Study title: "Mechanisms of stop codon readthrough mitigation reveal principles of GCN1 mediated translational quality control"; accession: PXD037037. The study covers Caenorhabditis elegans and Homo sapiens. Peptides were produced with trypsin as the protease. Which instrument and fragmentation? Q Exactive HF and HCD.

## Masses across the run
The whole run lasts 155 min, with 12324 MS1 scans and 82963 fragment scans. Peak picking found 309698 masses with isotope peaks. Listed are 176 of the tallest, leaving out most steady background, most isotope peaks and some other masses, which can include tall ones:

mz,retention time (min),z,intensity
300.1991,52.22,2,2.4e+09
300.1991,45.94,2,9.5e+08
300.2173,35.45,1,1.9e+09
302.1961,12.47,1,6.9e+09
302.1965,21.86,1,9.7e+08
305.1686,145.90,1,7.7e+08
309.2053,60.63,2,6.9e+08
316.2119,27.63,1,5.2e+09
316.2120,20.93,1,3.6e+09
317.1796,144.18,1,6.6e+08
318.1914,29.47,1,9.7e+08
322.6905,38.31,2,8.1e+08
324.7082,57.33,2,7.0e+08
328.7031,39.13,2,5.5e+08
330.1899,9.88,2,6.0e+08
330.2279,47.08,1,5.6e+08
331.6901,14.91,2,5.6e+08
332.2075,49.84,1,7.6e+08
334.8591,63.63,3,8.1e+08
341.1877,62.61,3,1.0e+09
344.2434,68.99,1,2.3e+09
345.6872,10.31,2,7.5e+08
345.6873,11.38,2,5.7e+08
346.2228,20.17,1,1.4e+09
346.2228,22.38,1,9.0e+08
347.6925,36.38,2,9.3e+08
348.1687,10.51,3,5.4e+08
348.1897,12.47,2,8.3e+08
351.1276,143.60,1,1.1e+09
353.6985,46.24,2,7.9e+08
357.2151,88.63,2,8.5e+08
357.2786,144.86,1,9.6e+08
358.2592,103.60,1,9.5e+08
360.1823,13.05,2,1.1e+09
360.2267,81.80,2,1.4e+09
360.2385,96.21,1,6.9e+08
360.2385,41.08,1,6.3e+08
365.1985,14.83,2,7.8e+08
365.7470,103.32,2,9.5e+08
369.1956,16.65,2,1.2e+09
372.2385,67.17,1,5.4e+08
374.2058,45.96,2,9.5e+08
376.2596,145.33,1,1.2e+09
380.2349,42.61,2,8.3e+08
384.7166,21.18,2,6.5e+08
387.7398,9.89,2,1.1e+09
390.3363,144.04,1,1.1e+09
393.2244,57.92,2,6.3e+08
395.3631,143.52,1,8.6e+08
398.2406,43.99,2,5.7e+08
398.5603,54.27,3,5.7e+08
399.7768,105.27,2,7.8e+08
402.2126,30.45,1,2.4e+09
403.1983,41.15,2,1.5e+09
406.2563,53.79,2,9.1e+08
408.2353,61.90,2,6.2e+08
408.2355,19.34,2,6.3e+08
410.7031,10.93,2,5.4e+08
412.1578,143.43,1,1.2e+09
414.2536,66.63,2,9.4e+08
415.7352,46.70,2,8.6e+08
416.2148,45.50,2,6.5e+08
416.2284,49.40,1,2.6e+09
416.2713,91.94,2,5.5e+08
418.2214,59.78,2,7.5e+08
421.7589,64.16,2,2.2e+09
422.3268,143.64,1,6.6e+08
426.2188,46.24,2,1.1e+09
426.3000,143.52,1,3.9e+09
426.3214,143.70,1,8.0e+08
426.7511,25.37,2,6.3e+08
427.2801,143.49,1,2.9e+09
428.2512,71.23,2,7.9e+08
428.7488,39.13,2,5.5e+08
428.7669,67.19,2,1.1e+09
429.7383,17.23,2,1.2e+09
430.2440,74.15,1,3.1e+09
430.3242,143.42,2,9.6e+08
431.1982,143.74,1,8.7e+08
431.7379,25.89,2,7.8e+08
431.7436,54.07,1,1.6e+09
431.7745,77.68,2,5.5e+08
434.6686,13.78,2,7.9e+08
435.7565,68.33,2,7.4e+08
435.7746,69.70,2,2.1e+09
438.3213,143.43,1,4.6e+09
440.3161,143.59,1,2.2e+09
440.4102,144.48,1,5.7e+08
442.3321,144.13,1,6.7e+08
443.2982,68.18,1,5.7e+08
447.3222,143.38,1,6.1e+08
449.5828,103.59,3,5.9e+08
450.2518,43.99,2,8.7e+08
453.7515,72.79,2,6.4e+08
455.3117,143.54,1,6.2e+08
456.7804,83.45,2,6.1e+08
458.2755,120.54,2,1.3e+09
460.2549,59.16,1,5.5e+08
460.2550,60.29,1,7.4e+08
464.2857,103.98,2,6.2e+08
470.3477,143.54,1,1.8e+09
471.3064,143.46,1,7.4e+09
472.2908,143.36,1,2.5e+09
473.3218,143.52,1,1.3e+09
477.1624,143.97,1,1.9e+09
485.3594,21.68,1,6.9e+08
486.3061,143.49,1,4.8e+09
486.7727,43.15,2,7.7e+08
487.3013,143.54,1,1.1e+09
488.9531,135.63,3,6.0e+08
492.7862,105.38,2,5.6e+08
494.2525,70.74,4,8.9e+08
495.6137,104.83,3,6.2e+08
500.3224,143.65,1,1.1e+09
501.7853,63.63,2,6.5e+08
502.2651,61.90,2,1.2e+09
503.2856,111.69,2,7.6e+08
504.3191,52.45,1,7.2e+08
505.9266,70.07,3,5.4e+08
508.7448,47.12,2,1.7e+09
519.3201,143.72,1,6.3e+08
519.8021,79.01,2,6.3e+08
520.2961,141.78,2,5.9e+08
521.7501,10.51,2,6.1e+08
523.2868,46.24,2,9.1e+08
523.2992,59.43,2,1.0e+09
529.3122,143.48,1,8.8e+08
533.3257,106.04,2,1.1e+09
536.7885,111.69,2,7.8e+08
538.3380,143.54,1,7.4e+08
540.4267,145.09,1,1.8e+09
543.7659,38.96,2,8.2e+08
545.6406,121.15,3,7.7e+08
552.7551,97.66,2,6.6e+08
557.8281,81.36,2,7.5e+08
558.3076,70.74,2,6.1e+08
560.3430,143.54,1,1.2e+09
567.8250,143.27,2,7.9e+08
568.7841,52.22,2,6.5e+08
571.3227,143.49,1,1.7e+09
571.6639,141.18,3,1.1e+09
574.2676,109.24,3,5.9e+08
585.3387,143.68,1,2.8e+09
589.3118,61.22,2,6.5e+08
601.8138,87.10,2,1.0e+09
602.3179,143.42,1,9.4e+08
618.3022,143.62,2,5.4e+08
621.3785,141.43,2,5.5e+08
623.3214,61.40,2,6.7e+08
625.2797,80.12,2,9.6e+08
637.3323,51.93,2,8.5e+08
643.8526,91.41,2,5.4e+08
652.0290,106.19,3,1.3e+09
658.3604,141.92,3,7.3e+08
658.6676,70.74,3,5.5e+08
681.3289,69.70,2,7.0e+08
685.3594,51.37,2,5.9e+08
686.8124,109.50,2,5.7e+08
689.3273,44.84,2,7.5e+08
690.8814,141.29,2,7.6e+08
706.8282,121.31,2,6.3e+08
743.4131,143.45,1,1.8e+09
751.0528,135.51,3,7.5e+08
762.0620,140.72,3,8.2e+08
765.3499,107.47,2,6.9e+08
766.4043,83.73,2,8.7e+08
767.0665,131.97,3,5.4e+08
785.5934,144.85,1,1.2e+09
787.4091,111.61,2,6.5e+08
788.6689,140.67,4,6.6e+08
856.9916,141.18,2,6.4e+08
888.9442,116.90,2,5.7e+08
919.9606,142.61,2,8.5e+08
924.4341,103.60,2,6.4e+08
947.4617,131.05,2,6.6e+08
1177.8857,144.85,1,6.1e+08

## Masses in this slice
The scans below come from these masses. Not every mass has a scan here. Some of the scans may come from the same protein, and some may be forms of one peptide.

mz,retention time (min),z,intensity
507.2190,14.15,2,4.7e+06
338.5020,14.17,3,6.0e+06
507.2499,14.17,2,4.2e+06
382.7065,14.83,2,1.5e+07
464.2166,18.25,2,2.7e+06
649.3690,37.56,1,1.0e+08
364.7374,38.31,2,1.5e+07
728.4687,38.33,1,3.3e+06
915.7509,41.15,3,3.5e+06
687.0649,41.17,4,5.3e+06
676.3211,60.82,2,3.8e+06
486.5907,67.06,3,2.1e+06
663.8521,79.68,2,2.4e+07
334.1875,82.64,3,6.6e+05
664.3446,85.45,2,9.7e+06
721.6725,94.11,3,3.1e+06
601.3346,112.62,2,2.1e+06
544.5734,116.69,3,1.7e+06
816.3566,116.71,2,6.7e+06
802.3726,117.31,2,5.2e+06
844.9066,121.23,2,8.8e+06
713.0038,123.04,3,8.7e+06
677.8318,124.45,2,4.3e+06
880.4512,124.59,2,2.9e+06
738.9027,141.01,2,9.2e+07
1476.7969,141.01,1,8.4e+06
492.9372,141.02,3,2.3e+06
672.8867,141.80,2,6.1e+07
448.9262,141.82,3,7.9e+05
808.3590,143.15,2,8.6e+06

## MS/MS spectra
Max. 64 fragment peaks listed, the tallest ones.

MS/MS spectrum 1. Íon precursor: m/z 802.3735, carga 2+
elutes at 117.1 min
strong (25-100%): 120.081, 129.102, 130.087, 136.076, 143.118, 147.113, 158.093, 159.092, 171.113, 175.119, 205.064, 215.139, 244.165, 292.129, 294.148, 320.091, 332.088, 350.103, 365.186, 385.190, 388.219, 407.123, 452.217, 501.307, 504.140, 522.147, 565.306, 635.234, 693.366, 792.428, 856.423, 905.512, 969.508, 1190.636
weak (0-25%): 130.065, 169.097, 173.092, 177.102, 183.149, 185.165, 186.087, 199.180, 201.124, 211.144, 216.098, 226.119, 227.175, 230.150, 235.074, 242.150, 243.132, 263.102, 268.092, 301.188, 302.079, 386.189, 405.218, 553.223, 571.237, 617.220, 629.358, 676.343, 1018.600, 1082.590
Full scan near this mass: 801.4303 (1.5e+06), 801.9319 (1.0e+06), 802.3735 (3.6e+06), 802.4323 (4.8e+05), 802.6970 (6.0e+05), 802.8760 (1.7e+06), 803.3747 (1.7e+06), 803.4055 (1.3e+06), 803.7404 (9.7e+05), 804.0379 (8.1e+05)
Best match: DSM(+15.99)GDLIYQLSAM(+15.99)K [99%]
Annotated peaks:
ion	m/z
y1-H2O	129.102
y1-NH3	130.087
immonium Y	136.076
y1	147.113
y2-CH4SO	230.150
y2	294.148
y3-CH4SO	301.188
int(M(+15.99)GD)	320.091
b3-H2O	332.088
b3	350.103
y3	365.186
y4-CH4SO	388.219
b4	407.123
y4	452.217
y5-CH4SO	501.307
b5-H2O	504.140
b5	522.147
y5	565.306
b6-CH4SO	571.237
b6-H2O	617.220
y6-CH4SO	629.358
b6	635.234
y6	693.366
y7-CH4SO	792.428
y7	856.423
y8-CH4SO	905.512
y8	969.508
y9-CH4SO	1018.600
y9	1082.590
y11-CH4SO	1190.636

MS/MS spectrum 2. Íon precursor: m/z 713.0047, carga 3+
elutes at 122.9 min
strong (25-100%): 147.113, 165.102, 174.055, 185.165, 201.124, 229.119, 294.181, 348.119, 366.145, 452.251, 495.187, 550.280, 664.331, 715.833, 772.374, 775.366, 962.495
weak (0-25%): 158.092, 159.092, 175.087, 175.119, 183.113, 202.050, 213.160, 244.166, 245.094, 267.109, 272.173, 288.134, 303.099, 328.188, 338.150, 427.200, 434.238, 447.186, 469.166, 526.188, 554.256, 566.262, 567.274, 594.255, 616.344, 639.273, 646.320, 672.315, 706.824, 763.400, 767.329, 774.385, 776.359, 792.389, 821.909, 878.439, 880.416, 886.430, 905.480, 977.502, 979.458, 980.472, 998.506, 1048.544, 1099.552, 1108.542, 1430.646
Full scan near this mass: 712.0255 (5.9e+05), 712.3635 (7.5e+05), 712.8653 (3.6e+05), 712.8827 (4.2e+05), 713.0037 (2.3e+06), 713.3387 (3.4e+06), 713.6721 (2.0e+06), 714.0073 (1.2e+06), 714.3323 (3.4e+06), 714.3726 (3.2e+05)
Best match: unidentified

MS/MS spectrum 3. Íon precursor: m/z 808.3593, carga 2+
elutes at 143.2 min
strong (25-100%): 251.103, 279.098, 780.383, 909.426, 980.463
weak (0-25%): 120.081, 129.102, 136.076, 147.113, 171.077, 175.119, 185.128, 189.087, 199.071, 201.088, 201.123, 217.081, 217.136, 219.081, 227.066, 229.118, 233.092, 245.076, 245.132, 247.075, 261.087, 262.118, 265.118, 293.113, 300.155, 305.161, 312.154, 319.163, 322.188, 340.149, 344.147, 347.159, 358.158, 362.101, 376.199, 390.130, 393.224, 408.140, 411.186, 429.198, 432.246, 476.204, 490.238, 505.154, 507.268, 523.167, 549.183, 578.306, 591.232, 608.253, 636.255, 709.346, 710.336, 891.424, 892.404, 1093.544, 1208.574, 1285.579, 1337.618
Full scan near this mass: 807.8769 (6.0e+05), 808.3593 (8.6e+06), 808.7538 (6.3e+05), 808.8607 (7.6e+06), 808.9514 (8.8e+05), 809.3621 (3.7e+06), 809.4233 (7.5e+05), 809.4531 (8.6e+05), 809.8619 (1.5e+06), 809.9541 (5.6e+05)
Best match: DYEDLAEAMANAFR [99%]
Annotated peaks:
ion	m/z
immonium F	120.081
immonium Y	136.076
y1	175.119
int(LA)	185.128
int(AE)	201.088
int(DL-CO)	201.123
int(ED-CO)	217.081
int(ED-H2O)	227.066
int(DL)	229.118
int(ED)	245.076
a2	251.103
b2-H2O	261.087
int(YE-CO)	265.118
b2	279.098
int(YE)	293.113
int(DLA)	300.155
y2-NH3	305.161
y2	322.188
int(EDL-H2O)	340.149
int(EDL)	358.158
y3-NH3	376.199
b3-H2O	390.130
y3	393.224
b3	408.140
int(EDLA)	429.198
y4-NH3	490.238
b4-H2O	505.154
y4	507.268
b4	523.167
y5	578.306
a5	608.253
b5	636.255
y6	709.346
y7	780.383
y8-H2O	891.424
y8-NH3	892.404
y8	909.426
y9	980.463
y10	1093.544
y11	1208.574
y12	1337.618

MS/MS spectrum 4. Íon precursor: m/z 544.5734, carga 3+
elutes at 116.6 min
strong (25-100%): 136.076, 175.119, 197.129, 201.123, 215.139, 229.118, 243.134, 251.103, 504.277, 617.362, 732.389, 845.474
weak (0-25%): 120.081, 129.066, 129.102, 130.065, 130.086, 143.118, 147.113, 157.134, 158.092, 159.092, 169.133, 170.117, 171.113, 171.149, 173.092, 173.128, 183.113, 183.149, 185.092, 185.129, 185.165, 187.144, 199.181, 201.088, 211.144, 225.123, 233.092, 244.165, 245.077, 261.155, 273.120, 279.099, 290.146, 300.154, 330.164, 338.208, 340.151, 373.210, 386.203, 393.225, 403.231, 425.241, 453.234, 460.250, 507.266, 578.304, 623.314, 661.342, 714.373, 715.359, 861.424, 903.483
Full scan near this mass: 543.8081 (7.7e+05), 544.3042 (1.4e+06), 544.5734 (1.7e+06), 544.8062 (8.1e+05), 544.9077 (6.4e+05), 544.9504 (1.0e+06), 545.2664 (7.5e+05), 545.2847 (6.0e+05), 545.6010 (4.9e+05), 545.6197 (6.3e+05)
Compared with scan 3, this peptide measures about 15.99 Da heavier. Recurring here: that scan's b2, y1, y3, y4 and y5.
Best match: DYEDLAEAM(+15.99)ANAFR [90%]
Annotated peaks:
ion	m/z
immonium F	120.081
immonium Y	136.076
y1-NH3	158.092
y1	175.119
a2	251.103
b2	279.099
y3	393.225
y4	507.266
y5	578.304
y6-CH4SO	661.342
y8-CH4SO	861.424

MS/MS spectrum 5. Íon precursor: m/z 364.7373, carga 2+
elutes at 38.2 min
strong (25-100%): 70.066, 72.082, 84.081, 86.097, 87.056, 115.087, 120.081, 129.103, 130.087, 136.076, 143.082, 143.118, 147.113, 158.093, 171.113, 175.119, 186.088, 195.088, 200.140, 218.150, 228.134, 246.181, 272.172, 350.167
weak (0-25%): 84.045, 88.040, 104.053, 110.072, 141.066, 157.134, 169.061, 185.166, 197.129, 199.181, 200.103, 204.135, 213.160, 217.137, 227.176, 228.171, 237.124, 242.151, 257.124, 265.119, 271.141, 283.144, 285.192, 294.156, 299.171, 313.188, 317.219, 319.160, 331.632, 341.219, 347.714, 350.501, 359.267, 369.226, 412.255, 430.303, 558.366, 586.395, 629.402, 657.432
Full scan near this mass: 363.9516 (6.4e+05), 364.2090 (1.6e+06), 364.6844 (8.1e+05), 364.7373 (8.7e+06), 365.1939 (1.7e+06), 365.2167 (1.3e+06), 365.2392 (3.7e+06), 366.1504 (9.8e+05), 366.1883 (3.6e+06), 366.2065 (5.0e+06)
Best match: VAAGALVK [99%]
Annotated peaks:
ion	m/z
immonium V	72.082
immonium K-NH3	84.081
immonium L/I	86.097
y1-H2O	129.103
y1-NH3	130.087
a2	143.118
y1	147.113
b2	171.113
int(AAG)	200.103
y2-H2O	228.171
b3	242.151
y2	246.181
int(AAGA)	271.141
b4	299.171
int(AGAL)	313.188
int(GALV)	341.219
y3	359.267
y4	430.303
y6	558.366
y7	629.402

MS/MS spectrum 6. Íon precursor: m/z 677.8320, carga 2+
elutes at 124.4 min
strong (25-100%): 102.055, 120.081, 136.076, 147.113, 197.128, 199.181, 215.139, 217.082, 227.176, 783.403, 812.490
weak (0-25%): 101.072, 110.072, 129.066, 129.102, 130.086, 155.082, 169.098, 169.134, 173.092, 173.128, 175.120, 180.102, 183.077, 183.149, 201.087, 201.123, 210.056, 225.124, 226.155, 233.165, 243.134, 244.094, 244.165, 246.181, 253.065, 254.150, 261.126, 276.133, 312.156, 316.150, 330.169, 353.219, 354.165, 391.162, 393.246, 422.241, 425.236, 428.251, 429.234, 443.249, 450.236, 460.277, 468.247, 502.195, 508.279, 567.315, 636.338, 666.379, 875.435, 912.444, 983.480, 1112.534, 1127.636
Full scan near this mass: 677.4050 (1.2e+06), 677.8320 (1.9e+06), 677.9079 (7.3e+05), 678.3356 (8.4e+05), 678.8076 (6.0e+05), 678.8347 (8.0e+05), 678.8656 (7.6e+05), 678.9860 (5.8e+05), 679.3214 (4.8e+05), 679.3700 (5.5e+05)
Best match: EIEAEFQDFVK [99%]
Annotated peaks:
ion	m/z
immonium Q	101.072
a1	102.055
immonium F	120.081
y1-H2O	129.102
y1-NH3	130.086
y1	147.113
a2	215.139
b2-H2O	225.124
b2	243.134
y2	246.181
b3-H2O	354.165
int(FQD)	391.162
y3	393.246
y4	508.279
y5	636.338
y6	783.403
y7	912.444
y8	983.480
y9	1112.534

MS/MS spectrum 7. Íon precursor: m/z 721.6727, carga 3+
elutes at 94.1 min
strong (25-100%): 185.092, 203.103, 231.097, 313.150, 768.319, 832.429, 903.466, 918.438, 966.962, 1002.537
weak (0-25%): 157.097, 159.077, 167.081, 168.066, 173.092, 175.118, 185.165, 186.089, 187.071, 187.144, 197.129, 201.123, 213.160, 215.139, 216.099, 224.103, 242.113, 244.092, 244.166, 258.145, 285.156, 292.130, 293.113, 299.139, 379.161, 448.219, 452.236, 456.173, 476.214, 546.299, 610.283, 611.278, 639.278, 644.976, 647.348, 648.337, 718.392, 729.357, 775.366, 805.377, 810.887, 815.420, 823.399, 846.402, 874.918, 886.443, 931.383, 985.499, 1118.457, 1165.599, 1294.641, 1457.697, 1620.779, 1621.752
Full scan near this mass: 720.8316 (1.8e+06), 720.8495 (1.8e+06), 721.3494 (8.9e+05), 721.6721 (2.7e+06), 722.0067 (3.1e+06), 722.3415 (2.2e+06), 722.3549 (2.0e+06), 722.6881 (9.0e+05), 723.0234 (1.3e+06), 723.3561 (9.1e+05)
Best match: TEPSGAYYEYVANATGRGEK [99%]
Annotated peaks:
ion	m/z
int(PS-CO)	157.097
int(TG)	159.077
int(PS-H2O)	167.081
int(AT)	173.092
int(PS)	185.092
int(AN)	186.089
int(GE)	187.071
a2	203.103
int(SGA)	216.099
int(PSG-H2O)	224.103
b2	231.097
int(PSG)	242.113
y2-H2O	258.145
int(VAN)	285.156
int(GAY)	292.130
int(YE)	293.113
int(PSGA)	313.150
int(SGAY)	379.161
int(YVAN)	448.219
y9++	452.236
int(PSGAY)	476.214
y5	546.299
int(PSGAYY)	639.278
y18+++	644.976
y6	647.348
y7	718.392
y13++	729.357
y14++	810.887
y8	832.429
y15++	846.402
y16++	874.918
y9-NH3	886.443
y9	903.466
y17++	918.438
y18++	966.962
y10-NH3	985.499
y10	1002.537
y11	1165.599
y12	1294.641
y13	1457.697
y14	1620.779

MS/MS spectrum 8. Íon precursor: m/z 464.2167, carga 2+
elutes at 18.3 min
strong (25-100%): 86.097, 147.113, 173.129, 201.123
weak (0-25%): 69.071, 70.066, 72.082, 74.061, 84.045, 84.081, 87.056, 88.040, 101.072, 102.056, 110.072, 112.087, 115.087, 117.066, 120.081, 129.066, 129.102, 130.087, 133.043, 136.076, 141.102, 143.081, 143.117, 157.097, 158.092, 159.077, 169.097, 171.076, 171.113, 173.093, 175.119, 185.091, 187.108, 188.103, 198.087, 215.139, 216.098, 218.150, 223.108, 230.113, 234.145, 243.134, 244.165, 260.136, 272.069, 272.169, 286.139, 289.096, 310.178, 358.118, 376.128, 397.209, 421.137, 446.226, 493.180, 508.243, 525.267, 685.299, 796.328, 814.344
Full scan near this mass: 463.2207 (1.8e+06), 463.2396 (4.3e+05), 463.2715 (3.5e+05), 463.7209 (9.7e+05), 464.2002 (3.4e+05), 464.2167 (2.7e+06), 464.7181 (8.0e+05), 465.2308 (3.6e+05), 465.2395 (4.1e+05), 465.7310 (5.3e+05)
Best match: IEC(+57.02)QSYK [99%]
Annotated peaks:
ion	m/z
immonium E-H2O	84.045
immonium K-NH3	84.081
immonium L/I	86.097
immonium Q	101.072
immonium E	102.056
y1-H2O	129.102
y1-NH3	130.087
immonium C(cam)	133.043
immonium Y	136.076
y1	147.113
a2	215.139
b2	243.134
y2	310.178
int(C(+57.02)QS-H2O)	358.118
int(C(+57.02)QS)	376.128
y3	397.209
y4-NH3	508.243
y4	525.267
y5	685.299
y6-H2O	796.328
y6	814.344

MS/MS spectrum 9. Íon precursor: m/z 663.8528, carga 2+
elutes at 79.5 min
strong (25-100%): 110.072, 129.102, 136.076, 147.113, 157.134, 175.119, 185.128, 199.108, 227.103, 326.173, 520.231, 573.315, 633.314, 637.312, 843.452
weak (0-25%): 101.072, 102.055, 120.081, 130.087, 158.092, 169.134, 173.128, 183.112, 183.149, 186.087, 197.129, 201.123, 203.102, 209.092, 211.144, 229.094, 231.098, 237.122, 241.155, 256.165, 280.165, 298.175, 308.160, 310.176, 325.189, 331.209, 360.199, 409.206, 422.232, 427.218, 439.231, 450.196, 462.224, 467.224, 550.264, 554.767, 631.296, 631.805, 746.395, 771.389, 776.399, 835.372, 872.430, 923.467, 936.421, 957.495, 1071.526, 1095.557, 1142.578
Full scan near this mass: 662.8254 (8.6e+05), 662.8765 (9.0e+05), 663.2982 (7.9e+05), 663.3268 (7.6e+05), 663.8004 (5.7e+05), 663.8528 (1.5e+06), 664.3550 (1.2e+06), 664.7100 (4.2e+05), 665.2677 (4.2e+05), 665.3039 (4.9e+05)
Best match: LAANNPLLC(+57.02)GQR [99%]
Annotated peaks:
ion	m/z
immonium Q	101.072
a2	157.134
y1-NH3	158.092
y1	175.119
b2	185.128
b3	256.165
int(NPL)	325.189
y3	360.199
y7++	422.232
int(NNPL)	439.231
b5-NH3	467.224
y4	520.231
y5	633.314
y6	746.395
y7	843.452
y8	957.495
y10	1142.578

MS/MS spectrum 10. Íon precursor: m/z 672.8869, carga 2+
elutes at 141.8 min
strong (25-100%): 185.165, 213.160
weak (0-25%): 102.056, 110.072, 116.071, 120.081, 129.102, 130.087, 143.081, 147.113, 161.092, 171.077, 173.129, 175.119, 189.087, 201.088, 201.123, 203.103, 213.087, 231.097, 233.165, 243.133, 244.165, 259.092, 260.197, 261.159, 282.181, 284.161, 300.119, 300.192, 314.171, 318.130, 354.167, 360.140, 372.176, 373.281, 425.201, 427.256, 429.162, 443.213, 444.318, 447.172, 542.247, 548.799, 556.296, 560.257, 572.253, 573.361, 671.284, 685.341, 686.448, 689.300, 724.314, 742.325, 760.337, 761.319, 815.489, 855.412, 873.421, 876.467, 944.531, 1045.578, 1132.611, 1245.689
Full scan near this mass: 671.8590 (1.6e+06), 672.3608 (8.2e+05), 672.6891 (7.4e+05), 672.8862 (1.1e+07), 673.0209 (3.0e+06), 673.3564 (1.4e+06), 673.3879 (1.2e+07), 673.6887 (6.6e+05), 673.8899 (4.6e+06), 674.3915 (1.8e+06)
Best match: VLSTEEIEALLK [99%]
Annotated peaks:
ion	m/z
immonium E	102.056
y1-H2O	129.102
y1-NH3	130.087
y1	147.113
int(ST-CO)	161.092
int(ST-H2O)	171.077
int(LS-CO)	173.129
a2	185.165
int(ST)	189.087
int(EA)	201.088
int(LS)	201.123
int(TE-CO)	203.103
int(TE-H2O)	213.087
b2	213.160
int(TE)	231.097
int(EI)	243.133
int(EE)	259.092
y2	260.197
b3-H2O	282.181
int(STE-H2O)	300.119
b3	300.192
int(IEA)	314.171
int(STE)	318.130
int(EEI-H2O)	354.167
int(TEE)	360.140
int(EEI)	372.176
y3	373.281
int(IEAL)	427.256
int(EIEA)	443.213
y4	444.318
int(STEE)	447.172
y5	573.361
y6	686.448
y7	815.489
y8	944.531
y9	1045.578
y10	1132.611
y11	1245.689

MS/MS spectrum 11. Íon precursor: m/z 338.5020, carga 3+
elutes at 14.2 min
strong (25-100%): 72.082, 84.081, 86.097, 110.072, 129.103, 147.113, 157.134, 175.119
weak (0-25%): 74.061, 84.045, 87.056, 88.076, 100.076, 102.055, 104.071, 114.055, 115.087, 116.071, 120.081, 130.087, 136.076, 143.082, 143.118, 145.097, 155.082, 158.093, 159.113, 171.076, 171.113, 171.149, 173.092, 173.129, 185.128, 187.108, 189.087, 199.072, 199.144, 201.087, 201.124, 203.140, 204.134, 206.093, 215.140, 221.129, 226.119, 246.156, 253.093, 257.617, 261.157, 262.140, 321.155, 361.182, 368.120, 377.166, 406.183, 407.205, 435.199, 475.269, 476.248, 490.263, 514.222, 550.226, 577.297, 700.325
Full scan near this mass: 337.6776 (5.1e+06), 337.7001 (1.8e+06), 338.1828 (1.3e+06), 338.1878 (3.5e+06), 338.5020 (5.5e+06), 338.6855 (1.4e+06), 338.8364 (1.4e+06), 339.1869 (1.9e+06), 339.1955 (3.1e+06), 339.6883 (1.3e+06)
Best match: AIESVHDDK [99%]
Annotated peaks:
ion	m/z
immonium V	72.082
y1++	74.061
immonium E-H2O	84.045
immonium K-NH3	84.081
immonium L/I	86.097
immonium E	102.055
immonium H	110.072
y1-H2O	129.103
y1-NH3	130.087
y1	147.113
a2	157.134
int(SV-CO)	159.113
b2	185.128
int(SV)	187.108
y3++	189.087
int(HD)	253.093
y4++	257.617
y2	262.140
int(HDD)	368.120
y3	377.166
y7-H2O++	406.183
y4	514.222
y6	700.325

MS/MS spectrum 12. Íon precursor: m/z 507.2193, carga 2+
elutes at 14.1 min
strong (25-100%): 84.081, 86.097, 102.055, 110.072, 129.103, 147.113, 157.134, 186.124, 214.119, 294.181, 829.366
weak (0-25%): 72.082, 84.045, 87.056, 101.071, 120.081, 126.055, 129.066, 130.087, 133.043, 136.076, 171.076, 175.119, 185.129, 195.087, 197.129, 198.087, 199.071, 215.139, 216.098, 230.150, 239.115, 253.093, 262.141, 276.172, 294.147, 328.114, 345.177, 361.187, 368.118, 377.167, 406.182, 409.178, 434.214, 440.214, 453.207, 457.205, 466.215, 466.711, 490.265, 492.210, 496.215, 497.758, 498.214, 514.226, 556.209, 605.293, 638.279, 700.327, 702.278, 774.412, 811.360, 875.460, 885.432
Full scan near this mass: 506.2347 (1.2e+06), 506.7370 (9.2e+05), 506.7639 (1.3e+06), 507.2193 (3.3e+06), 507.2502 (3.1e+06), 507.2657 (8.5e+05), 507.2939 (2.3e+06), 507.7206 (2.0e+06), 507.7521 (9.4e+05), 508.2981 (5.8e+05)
Best match: QSEIM(+15.99)DM(+15.99)K [99%]
Annotated peaks:
ion	m/z
immonium E-H2O	84.045
immonium K-NH3	84.081
immonium L/I	86.097
a1	101.071
immonium E	102.055
y1-H2O	129.103
y1-NH3	130.087
y1	147.113
b2-H2O	198.087
b2-NH3	199.071
b2	216.098
y2-CH4SO	230.150
y2	294.147
b3-NH3	328.114
y3-CH4SO	345.177
y3	409.178
b4-H2O	440.214
y4-CH4SO	492.210
parent-H2O++	498.214
y4	556.209
y5-CH4SO	605.293
b6-H2O	702.278

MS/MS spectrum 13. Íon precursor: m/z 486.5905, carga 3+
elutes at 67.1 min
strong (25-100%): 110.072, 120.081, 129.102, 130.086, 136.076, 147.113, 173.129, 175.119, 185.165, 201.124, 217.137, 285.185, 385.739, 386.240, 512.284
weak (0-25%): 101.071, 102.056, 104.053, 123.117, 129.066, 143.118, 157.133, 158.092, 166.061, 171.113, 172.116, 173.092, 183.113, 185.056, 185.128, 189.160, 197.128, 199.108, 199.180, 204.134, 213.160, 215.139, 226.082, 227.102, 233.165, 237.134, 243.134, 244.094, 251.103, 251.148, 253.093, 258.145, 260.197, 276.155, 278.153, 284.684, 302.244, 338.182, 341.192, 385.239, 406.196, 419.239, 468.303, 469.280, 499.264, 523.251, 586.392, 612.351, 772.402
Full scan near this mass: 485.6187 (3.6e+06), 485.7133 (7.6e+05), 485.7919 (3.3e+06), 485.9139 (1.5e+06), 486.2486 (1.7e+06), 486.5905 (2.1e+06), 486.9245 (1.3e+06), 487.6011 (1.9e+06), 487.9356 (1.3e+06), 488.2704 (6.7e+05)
Best match: IVTVFSHENFHK [65%] or TVTNFLTEYLEK [10%] or anything else [25%]
More than one sequence is compatible with the scan.
Annotated peaks for the first candidate:
ion	m/z
immonium E	102.056
immonium H	110.072
immonium F	120.081
y1-H2O	129.102
y1-NH3	130.086
y1	147.113
a2	185.165
b2	213.160
y6++	406.196
y8++	523.251

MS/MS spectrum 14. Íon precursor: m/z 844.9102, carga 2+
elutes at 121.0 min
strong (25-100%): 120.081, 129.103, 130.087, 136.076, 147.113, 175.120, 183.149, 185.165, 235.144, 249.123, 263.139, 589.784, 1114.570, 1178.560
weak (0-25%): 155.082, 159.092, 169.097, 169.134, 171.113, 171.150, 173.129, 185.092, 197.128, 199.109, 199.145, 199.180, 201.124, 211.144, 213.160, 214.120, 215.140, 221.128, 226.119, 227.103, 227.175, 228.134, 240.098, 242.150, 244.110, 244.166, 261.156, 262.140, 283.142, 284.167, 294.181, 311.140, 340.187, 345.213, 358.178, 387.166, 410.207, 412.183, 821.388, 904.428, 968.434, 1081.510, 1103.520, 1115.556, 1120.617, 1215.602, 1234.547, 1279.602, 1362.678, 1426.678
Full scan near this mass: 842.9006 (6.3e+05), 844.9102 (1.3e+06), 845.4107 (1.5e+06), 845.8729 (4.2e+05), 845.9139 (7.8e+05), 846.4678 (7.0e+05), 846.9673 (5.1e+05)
Best match: VYFTPLM(+15.99)TSEELDK [95%]
Annotated peaks:
ion	m/z
immonium F	120.081
y1-H2O	129.103
y1-NH3	130.087
immonium Y	136.076
y1	147.113
int(TP-CO)	171.113
int(PL-CO)	183.149
int(TP)	199.109
int(PL)	211.144
int(FT-CO)	221.128
a2	235.144
int(FT)	249.123
y2	262.140
b2	263.139
int(YF-CO)	283.142
int(YF)	311.140
int(PLM(+15.99))	358.178
b3	410.207
y10++	589.784
y7	821.388
y8-CH4SO	904.428
y8	968.434
y9	1081.510
y10-CH4SO	1114.570
y10	1178.560
y11	1279.602
y12-CH4SO	1362.678
y12	1426.678

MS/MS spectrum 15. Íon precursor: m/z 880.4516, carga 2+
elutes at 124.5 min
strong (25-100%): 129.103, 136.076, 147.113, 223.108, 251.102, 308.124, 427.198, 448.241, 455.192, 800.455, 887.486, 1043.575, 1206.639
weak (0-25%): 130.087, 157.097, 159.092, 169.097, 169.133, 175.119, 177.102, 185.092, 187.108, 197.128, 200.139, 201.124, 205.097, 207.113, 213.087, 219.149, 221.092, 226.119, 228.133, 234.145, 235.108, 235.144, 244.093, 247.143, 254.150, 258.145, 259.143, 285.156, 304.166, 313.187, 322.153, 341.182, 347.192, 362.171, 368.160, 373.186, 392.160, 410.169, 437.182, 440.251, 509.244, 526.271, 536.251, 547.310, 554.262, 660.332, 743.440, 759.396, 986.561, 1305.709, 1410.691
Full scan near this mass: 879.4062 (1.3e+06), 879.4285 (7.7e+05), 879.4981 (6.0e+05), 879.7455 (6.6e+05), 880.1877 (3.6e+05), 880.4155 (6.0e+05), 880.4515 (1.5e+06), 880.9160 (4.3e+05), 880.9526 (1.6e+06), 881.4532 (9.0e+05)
Best match: SYGFVYGVSGPVVTAEK [99%]
Annotated peaks:
ion	m/z
y1-H2O	129.103
y1-NH3	130.087
immonium Y	136.076
y1	147.113
int(GV)	157.097
int(VS-H2O)	169.097
int(PV-CO)	169.133
int(GF-CO)	177.102
int(VS)	187.108
int(PV)	197.128
int(VT)	201.124
int(GF)	205.097
int(FV-CO)	219.149
int(YG)	221.092
a2	223.108
int(FV)	247.143
b2	251.102
int(GPV)	254.150
y2-H2O	258.145
int(GFV)	304.166
b3	308.124
int(VSGP)	341.182
y3	347.192
int(YGF)	368.160
a4	427.198
b4-H2O	437.182
y4	448.241
b4	455.192
a5	526.271
b5-H2O	536.251
y5	547.310
b5	554.262
y8	800.455
y9	887.486
y10	986.561
y11	1043.575
y12	1206.639
y13	1305.709

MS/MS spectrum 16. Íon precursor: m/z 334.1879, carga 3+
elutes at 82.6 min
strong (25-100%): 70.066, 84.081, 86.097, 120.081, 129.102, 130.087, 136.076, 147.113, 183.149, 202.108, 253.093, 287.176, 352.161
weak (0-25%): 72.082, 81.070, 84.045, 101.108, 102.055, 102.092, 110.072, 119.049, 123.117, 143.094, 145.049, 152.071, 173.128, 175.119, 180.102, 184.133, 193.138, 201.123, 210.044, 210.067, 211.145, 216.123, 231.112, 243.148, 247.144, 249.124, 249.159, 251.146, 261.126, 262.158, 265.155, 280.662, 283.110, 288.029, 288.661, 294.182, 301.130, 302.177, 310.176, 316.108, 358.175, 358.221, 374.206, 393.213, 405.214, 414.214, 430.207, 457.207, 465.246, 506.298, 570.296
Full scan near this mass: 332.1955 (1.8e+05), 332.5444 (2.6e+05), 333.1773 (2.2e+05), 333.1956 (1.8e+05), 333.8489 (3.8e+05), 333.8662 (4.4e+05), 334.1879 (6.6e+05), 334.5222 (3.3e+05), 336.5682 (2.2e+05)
Best match: DHVLIEFK [65%] or anything else [35%]
Annotated peaks:
ion	m/z
immonium V	72.082
immonium E-H2O	84.045
immonium K-NH3	84.081
immonium L/I	86.097
immonium K	101.108
immonium E	102.055
immonium H	110.072
immonium F	120.081
y1-H2O	129.102
y1-NH3	130.087
y1	147.113
b2	253.093
b5-H2O++	280.662
y2	294.182
b3	352.161
y3-H2O	405.214
b4	465.246

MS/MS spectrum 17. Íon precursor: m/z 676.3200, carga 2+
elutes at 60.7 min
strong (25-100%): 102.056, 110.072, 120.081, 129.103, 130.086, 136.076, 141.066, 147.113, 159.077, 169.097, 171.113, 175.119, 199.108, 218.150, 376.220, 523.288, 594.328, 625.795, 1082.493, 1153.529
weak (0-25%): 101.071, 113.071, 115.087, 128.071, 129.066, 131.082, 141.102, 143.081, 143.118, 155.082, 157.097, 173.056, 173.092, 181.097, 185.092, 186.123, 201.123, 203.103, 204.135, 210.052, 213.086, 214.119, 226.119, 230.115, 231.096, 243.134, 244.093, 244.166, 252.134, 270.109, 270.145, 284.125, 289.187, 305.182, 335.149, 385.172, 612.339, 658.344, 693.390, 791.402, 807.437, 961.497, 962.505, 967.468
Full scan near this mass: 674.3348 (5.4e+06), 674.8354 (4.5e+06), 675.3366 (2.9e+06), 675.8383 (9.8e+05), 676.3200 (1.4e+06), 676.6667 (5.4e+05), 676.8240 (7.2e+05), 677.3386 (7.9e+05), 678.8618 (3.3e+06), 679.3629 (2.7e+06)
Best match: TPADC(+57.02)NVAFSAAK [99%]
Annotated peaks:
ion	m/z
int(AA-CO)	115.087
immonium F	120.081
y1-H2O	129.103
y1-NH3	130.086
int(SA-CO)	131.082
int(SA-H2O)	141.066
int(PA-CO)	141.102
int(AA)	143.081
y1	147.113
int(SA)	159.077
int(PA)	169.097
a2	171.113
b2-H2O	181.097
int(NV-CO)	186.123
b2	199.108
y2-NH3	201.123
int(NV)	214.119
y2	218.150
int(SAA)	230.115
b3-H2O	252.134
b3	270.145
int(PAD)	284.125
y3	289.187
y4	376.220
b4	385.172
y5	523.288
y6	594.328
y12++	625.795
y7	693.390
y8	807.437
y9	967.468
y10	1082.493
y11	1153.529

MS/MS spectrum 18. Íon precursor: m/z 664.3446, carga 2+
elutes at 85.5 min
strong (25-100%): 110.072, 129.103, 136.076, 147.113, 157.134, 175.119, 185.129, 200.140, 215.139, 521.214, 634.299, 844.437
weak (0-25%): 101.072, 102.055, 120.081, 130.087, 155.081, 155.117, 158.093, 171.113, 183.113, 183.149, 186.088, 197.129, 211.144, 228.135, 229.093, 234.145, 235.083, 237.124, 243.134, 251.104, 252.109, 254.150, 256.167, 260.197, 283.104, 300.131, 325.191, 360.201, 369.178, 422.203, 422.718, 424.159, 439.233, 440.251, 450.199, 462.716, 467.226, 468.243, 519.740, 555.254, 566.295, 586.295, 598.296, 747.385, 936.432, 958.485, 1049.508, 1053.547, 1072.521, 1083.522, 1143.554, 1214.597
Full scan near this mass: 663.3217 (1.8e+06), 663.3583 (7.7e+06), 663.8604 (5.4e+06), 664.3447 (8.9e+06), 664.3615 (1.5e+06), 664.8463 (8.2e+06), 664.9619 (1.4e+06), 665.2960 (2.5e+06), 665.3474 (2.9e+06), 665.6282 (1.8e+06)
Compared with scan 9, this peptide measures about 0.98 Da heavier. Shared peaks include scan 9's b2, b3 and y1. Moved by the same mass, divided by the ion's charge: scan 9's y4 to 521.214, y5 to 634.299, y6 to 747.385, y7 to 844.437, y7++ to 422.718.
Best match: LAANNPLLC(+57.02)GQ(+0.98)R [98%]
Annotated peaks:
ion	m/z
a2	157.134
y1-NH3	158.093
y1	175.119
b2	185.129
b3	256.167
int(ANN)	300.131
y7++	422.718
int(NNPL)	439.233
b5-NH3	467.226
y4	521.214
y5	634.299
y6	747.385
y7	844.437
y8	958.485
y9	1072.521
y10	1143.554
y11	1214.597

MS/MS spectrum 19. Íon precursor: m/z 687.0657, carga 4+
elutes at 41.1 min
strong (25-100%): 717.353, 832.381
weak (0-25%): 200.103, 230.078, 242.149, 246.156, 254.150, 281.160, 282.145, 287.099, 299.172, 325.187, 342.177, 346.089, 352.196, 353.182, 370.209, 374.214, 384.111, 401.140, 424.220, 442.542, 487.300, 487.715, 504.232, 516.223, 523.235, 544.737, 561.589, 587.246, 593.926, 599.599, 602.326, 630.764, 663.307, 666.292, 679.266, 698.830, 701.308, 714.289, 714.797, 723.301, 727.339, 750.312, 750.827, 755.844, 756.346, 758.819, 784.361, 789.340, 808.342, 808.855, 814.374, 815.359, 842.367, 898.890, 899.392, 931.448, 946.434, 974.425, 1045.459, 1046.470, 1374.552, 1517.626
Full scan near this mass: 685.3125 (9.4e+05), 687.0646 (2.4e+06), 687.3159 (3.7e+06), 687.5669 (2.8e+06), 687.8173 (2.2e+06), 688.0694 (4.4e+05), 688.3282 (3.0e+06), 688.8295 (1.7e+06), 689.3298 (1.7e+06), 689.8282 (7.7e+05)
Best match: QAVAAGGSGGAHHGAGGAGGGNDVDDDLQAR [90%]
Annotated peaks:
ion	m/z
b2	200.103
int(ND)	230.078
int(LQ)	242.149
y2	246.156
b3-H2O	281.160
b3-NH3	282.145
int(GND)	287.099
b3	299.172
int(DDD)	346.089
b4-H2O	352.196
b4-NH3	353.182
b4	370.209
y3	374.214
b5-NH3	424.220
y4	487.300
y5	602.326
b17-H2O++	663.307
y13++	666.292
b18-H2O++	698.830
y6	717.353
b19-H2O++	727.339
b20-H2O++	755.844
b20-NH3++	756.346
b21-H2O++	784.361
y7-H2O	814.374
y7-NH3	815.359
y7	832.381
b23-H2O++	898.890
b23-NH3++	899.392
y8	931.448
y9	1046.470

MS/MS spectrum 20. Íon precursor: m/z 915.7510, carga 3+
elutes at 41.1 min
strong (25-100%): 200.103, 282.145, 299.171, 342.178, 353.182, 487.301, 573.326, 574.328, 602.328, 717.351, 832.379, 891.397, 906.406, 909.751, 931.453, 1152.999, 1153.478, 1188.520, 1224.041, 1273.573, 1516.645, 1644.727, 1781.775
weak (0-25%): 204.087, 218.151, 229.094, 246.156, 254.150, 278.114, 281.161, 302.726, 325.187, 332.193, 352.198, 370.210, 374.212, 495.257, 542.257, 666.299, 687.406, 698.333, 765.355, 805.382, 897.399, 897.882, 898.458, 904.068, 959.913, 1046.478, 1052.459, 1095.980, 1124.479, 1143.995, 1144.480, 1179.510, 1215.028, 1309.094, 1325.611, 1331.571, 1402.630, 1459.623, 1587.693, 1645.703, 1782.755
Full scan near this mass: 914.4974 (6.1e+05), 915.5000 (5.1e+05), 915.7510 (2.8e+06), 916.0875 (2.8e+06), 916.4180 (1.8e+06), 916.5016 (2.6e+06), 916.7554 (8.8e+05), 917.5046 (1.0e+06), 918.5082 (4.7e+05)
The same neutral mass as scan 19, in a different charge state and at about the same time. The peaks in common include that scan's y3, y4, y5, y6, y7, y8, y9 and y13++.
Best match: QAVAAGGSGGAHHGAGGAGGGNDVDDDLQAR [99%]
Annotated peaks:
ion	m/z
b2	200.103
int(GGN)	229.094
y2	246.156
b3-H2O	281.161
b3-NH3	282.145
b3	299.171
b4-H2O	352.198
b4-NH3	353.182
b4	370.210
y3	374.212
y4	487.301
b13-H2O++	542.257
y5	602.328
y13++	666.299
y6	717.351
y7	832.379
y19++	891.397
parent-H2O+++	909.751
y8	931.453
y20++	959.913
y9	1046.478
y23++	1052.459
y24++	1095.980
y25++	1124.479
y26-H2O++	1143.995
y26-NH3++	1144.480
y26++	1152.999
y27-H2O++	1179.510
y27++	1188.520
y28-H2O++	1215.028
y28++	1224.041
y29++	1273.573
y30++	1309.094
b17-H2O	1325.611
y13	1331.571
y14	1402.630
y15	1459.623
y16	1516.645
y17	1587.693
y18	1644.727
y19	1781.775

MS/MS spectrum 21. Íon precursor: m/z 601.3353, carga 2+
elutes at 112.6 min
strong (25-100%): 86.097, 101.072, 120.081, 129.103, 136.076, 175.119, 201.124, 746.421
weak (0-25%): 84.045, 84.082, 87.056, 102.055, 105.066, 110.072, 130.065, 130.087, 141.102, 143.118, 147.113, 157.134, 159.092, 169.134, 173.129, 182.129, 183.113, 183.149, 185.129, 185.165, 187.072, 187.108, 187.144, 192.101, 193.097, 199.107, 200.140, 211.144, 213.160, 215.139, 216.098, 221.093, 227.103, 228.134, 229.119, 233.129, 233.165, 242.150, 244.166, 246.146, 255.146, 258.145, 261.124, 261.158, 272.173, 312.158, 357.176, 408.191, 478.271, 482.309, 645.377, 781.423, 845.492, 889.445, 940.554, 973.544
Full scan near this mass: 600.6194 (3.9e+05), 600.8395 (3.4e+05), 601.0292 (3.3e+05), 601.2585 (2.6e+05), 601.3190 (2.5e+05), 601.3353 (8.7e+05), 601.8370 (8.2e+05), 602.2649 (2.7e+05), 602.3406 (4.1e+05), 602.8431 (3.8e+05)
Best match: DLQVTYPLPR [99%]
Annotated peaks:
ion	m/z
immonium Q-NH3	84.045
immonium L/I	86.097
immonium Q	101.072
immonium Y	136.076
y1	175.119
int(PL-CO)	183.149
int(QV-CO)	200.140
a2	201.124
int(PL)	211.144
int(QV)	228.134
b2	229.119
int(YP-CO)	233.129
int(LQ)	242.150
y2-NH3	255.146
int(YP)	261.124
y2	272.173
b3	357.176
y8-H2O++	478.271
y4	482.309
y5	645.377
y6	746.421
y7	845.492
y8	973.544

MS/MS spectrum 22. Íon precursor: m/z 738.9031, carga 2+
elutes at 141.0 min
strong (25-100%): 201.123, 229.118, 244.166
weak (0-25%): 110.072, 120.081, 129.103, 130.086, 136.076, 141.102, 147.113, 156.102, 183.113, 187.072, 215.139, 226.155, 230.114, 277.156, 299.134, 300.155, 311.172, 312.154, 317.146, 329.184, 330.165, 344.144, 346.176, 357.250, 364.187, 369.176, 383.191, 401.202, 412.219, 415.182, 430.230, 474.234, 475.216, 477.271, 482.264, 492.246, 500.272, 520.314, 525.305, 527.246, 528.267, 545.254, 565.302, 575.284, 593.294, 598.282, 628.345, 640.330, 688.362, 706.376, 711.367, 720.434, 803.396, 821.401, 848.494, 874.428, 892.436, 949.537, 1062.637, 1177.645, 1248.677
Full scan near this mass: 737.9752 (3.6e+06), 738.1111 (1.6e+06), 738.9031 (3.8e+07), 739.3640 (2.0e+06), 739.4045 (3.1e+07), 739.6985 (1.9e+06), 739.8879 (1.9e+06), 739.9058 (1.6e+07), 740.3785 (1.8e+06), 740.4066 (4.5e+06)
Best match: DIADITQSIYIPK [99%]
Annotated peaks:
ion	m/z
y1-H2O	129.103
y1-NH3	130.086
immonium Y	136.076
y1	147.113
int(AD)	187.072
a2	201.123
int(IT)	215.139
y2-H2O	226.155
b2	229.118
int(TQ)	230.114
y2	244.166
int(IY)	277.156
int(TQS-H2O)	299.134
b3	300.155
int(QSI-H2O)	311.172
int(DIT-H2O)	312.154
int(TQS)	317.146
int(QSI)	329.184
int(DIT)	330.165
int(SIY-H2O)	346.176
y3	357.250
int(SIY)	364.187
int(ADIT)	401.202
b4	415.182
int(ITQS)	430.230
int(SIYI)	477.271
int(QSIY)	492.246
a5	500.272
y4	520.314
b5	528.267
y6	720.434
y7	848.494
y8	949.537
y10	1177.645
y11	1248.677

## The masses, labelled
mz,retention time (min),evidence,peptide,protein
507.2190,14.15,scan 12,QSEIM(+15.99)DM(+15.99)K,vps-2
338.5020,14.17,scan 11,AIESVHDDK,Chondroitin proteoglycan 4 domain-containing protein (Q19536)
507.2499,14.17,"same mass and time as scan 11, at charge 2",AIESVHDDK,Chondroitin proteoglycan 4 domain-containing protein (Q19536)
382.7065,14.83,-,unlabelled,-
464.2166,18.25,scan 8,IEC(+57.02)QSYK,pas-4
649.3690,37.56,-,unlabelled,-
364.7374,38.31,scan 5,VAAGALVK,npa-1
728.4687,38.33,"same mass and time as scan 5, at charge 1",VAAGALVK,npa-1
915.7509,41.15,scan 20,QAVAAGGSGGAHHGAGGAGGGNDVDDDLQAR,vps-2
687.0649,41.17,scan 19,QAVAAGGSGGAHHGAGGAGGGNDVDDDLQAR,vps-2
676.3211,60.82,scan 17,TPADC(+57.02)NVAFSAAK,Y45F10C.4
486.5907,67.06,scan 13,IVTVFSHENFHK (uncertain),"Ubiquitin carboxyl-terminal hydrolase 47 (Q22240), if the peptide is right"
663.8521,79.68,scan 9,LAANNPLLC(+57.02)GQR,vha-13
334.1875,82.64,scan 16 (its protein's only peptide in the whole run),DHVLIEFK (uncertain),"fcp-1, if the peptide is right (rests on one peptide)"
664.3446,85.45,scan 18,LAANNPLLC(+57.02)GQ(+0.98)R,vha-13
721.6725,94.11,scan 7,TEPSGAYYEYVANATGRGEK,pas-4
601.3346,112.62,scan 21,DLQVTYPLPR,Ubiquitin carboxyl-terminal hydrolase 47 (Q22240)
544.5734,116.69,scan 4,DYEDLAEAM(+15.99)ANAFR,vha-13
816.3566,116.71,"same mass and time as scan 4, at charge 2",DYEDLAEAM(+15.99)ANAFR,vha-13
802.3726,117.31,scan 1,DSM(+15.99)GDLIYQLSAM(+15.99)K,vha-13
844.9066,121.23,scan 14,VYFTPLM(+15.99)TSEELDK,npa-1
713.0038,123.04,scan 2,unlabelled,-
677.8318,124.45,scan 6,EIEAEFQDFVK,npa-1
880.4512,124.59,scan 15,SYGFVYGVSGPVVTAEK,vha-13
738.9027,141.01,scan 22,DIADITQSIYIPK,vha-13
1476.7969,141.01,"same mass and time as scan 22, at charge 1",DIADITQSIYIPK,vha-13
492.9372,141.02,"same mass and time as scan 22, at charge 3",DIADITQSIYIPK,vha-13
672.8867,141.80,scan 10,VLSTEEIEALLK,pas-4
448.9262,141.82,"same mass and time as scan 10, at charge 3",VLSTEEIEALLK,pas-4
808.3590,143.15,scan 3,DYEDLAEAMANAFR,vha-13

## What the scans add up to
- Scans 1, 3, 4, 9, 15, 18 and 22: 5 peptides of V-type proton ATPase catalytic subunit A (vha-13, Q9XW92). These scans cover residues 6-22, 97-109, 210-221, 561-574 and 589-602 of its 606 residues.
- Scans 5, 6 and 14: 3 peptides of Nematode polyprotein allergen related, post-translationnally cleaved, the diverse 14.5 kDa cleavage products bind lipids and retinol (164.6 kD) (Npa-1) (npa-1, G5EF32). These scans cover residues 149-159, 458-471 and 480-487 of its 1440 residues.
- Scans 7, 8 and 10: 3 peptides of Proteasome subunit alpha type-7 (pas-4, Q95005). These scans cover residues 90-96, 148-167 and 223-234 of its 253 residues.
- Scans 12, 19 and 20: 2 peptides of Charged multivesicular body protein 2a (vps-2, Q9U2F6). These scans cover residues 132-139 and 200-230 of its 237 residues.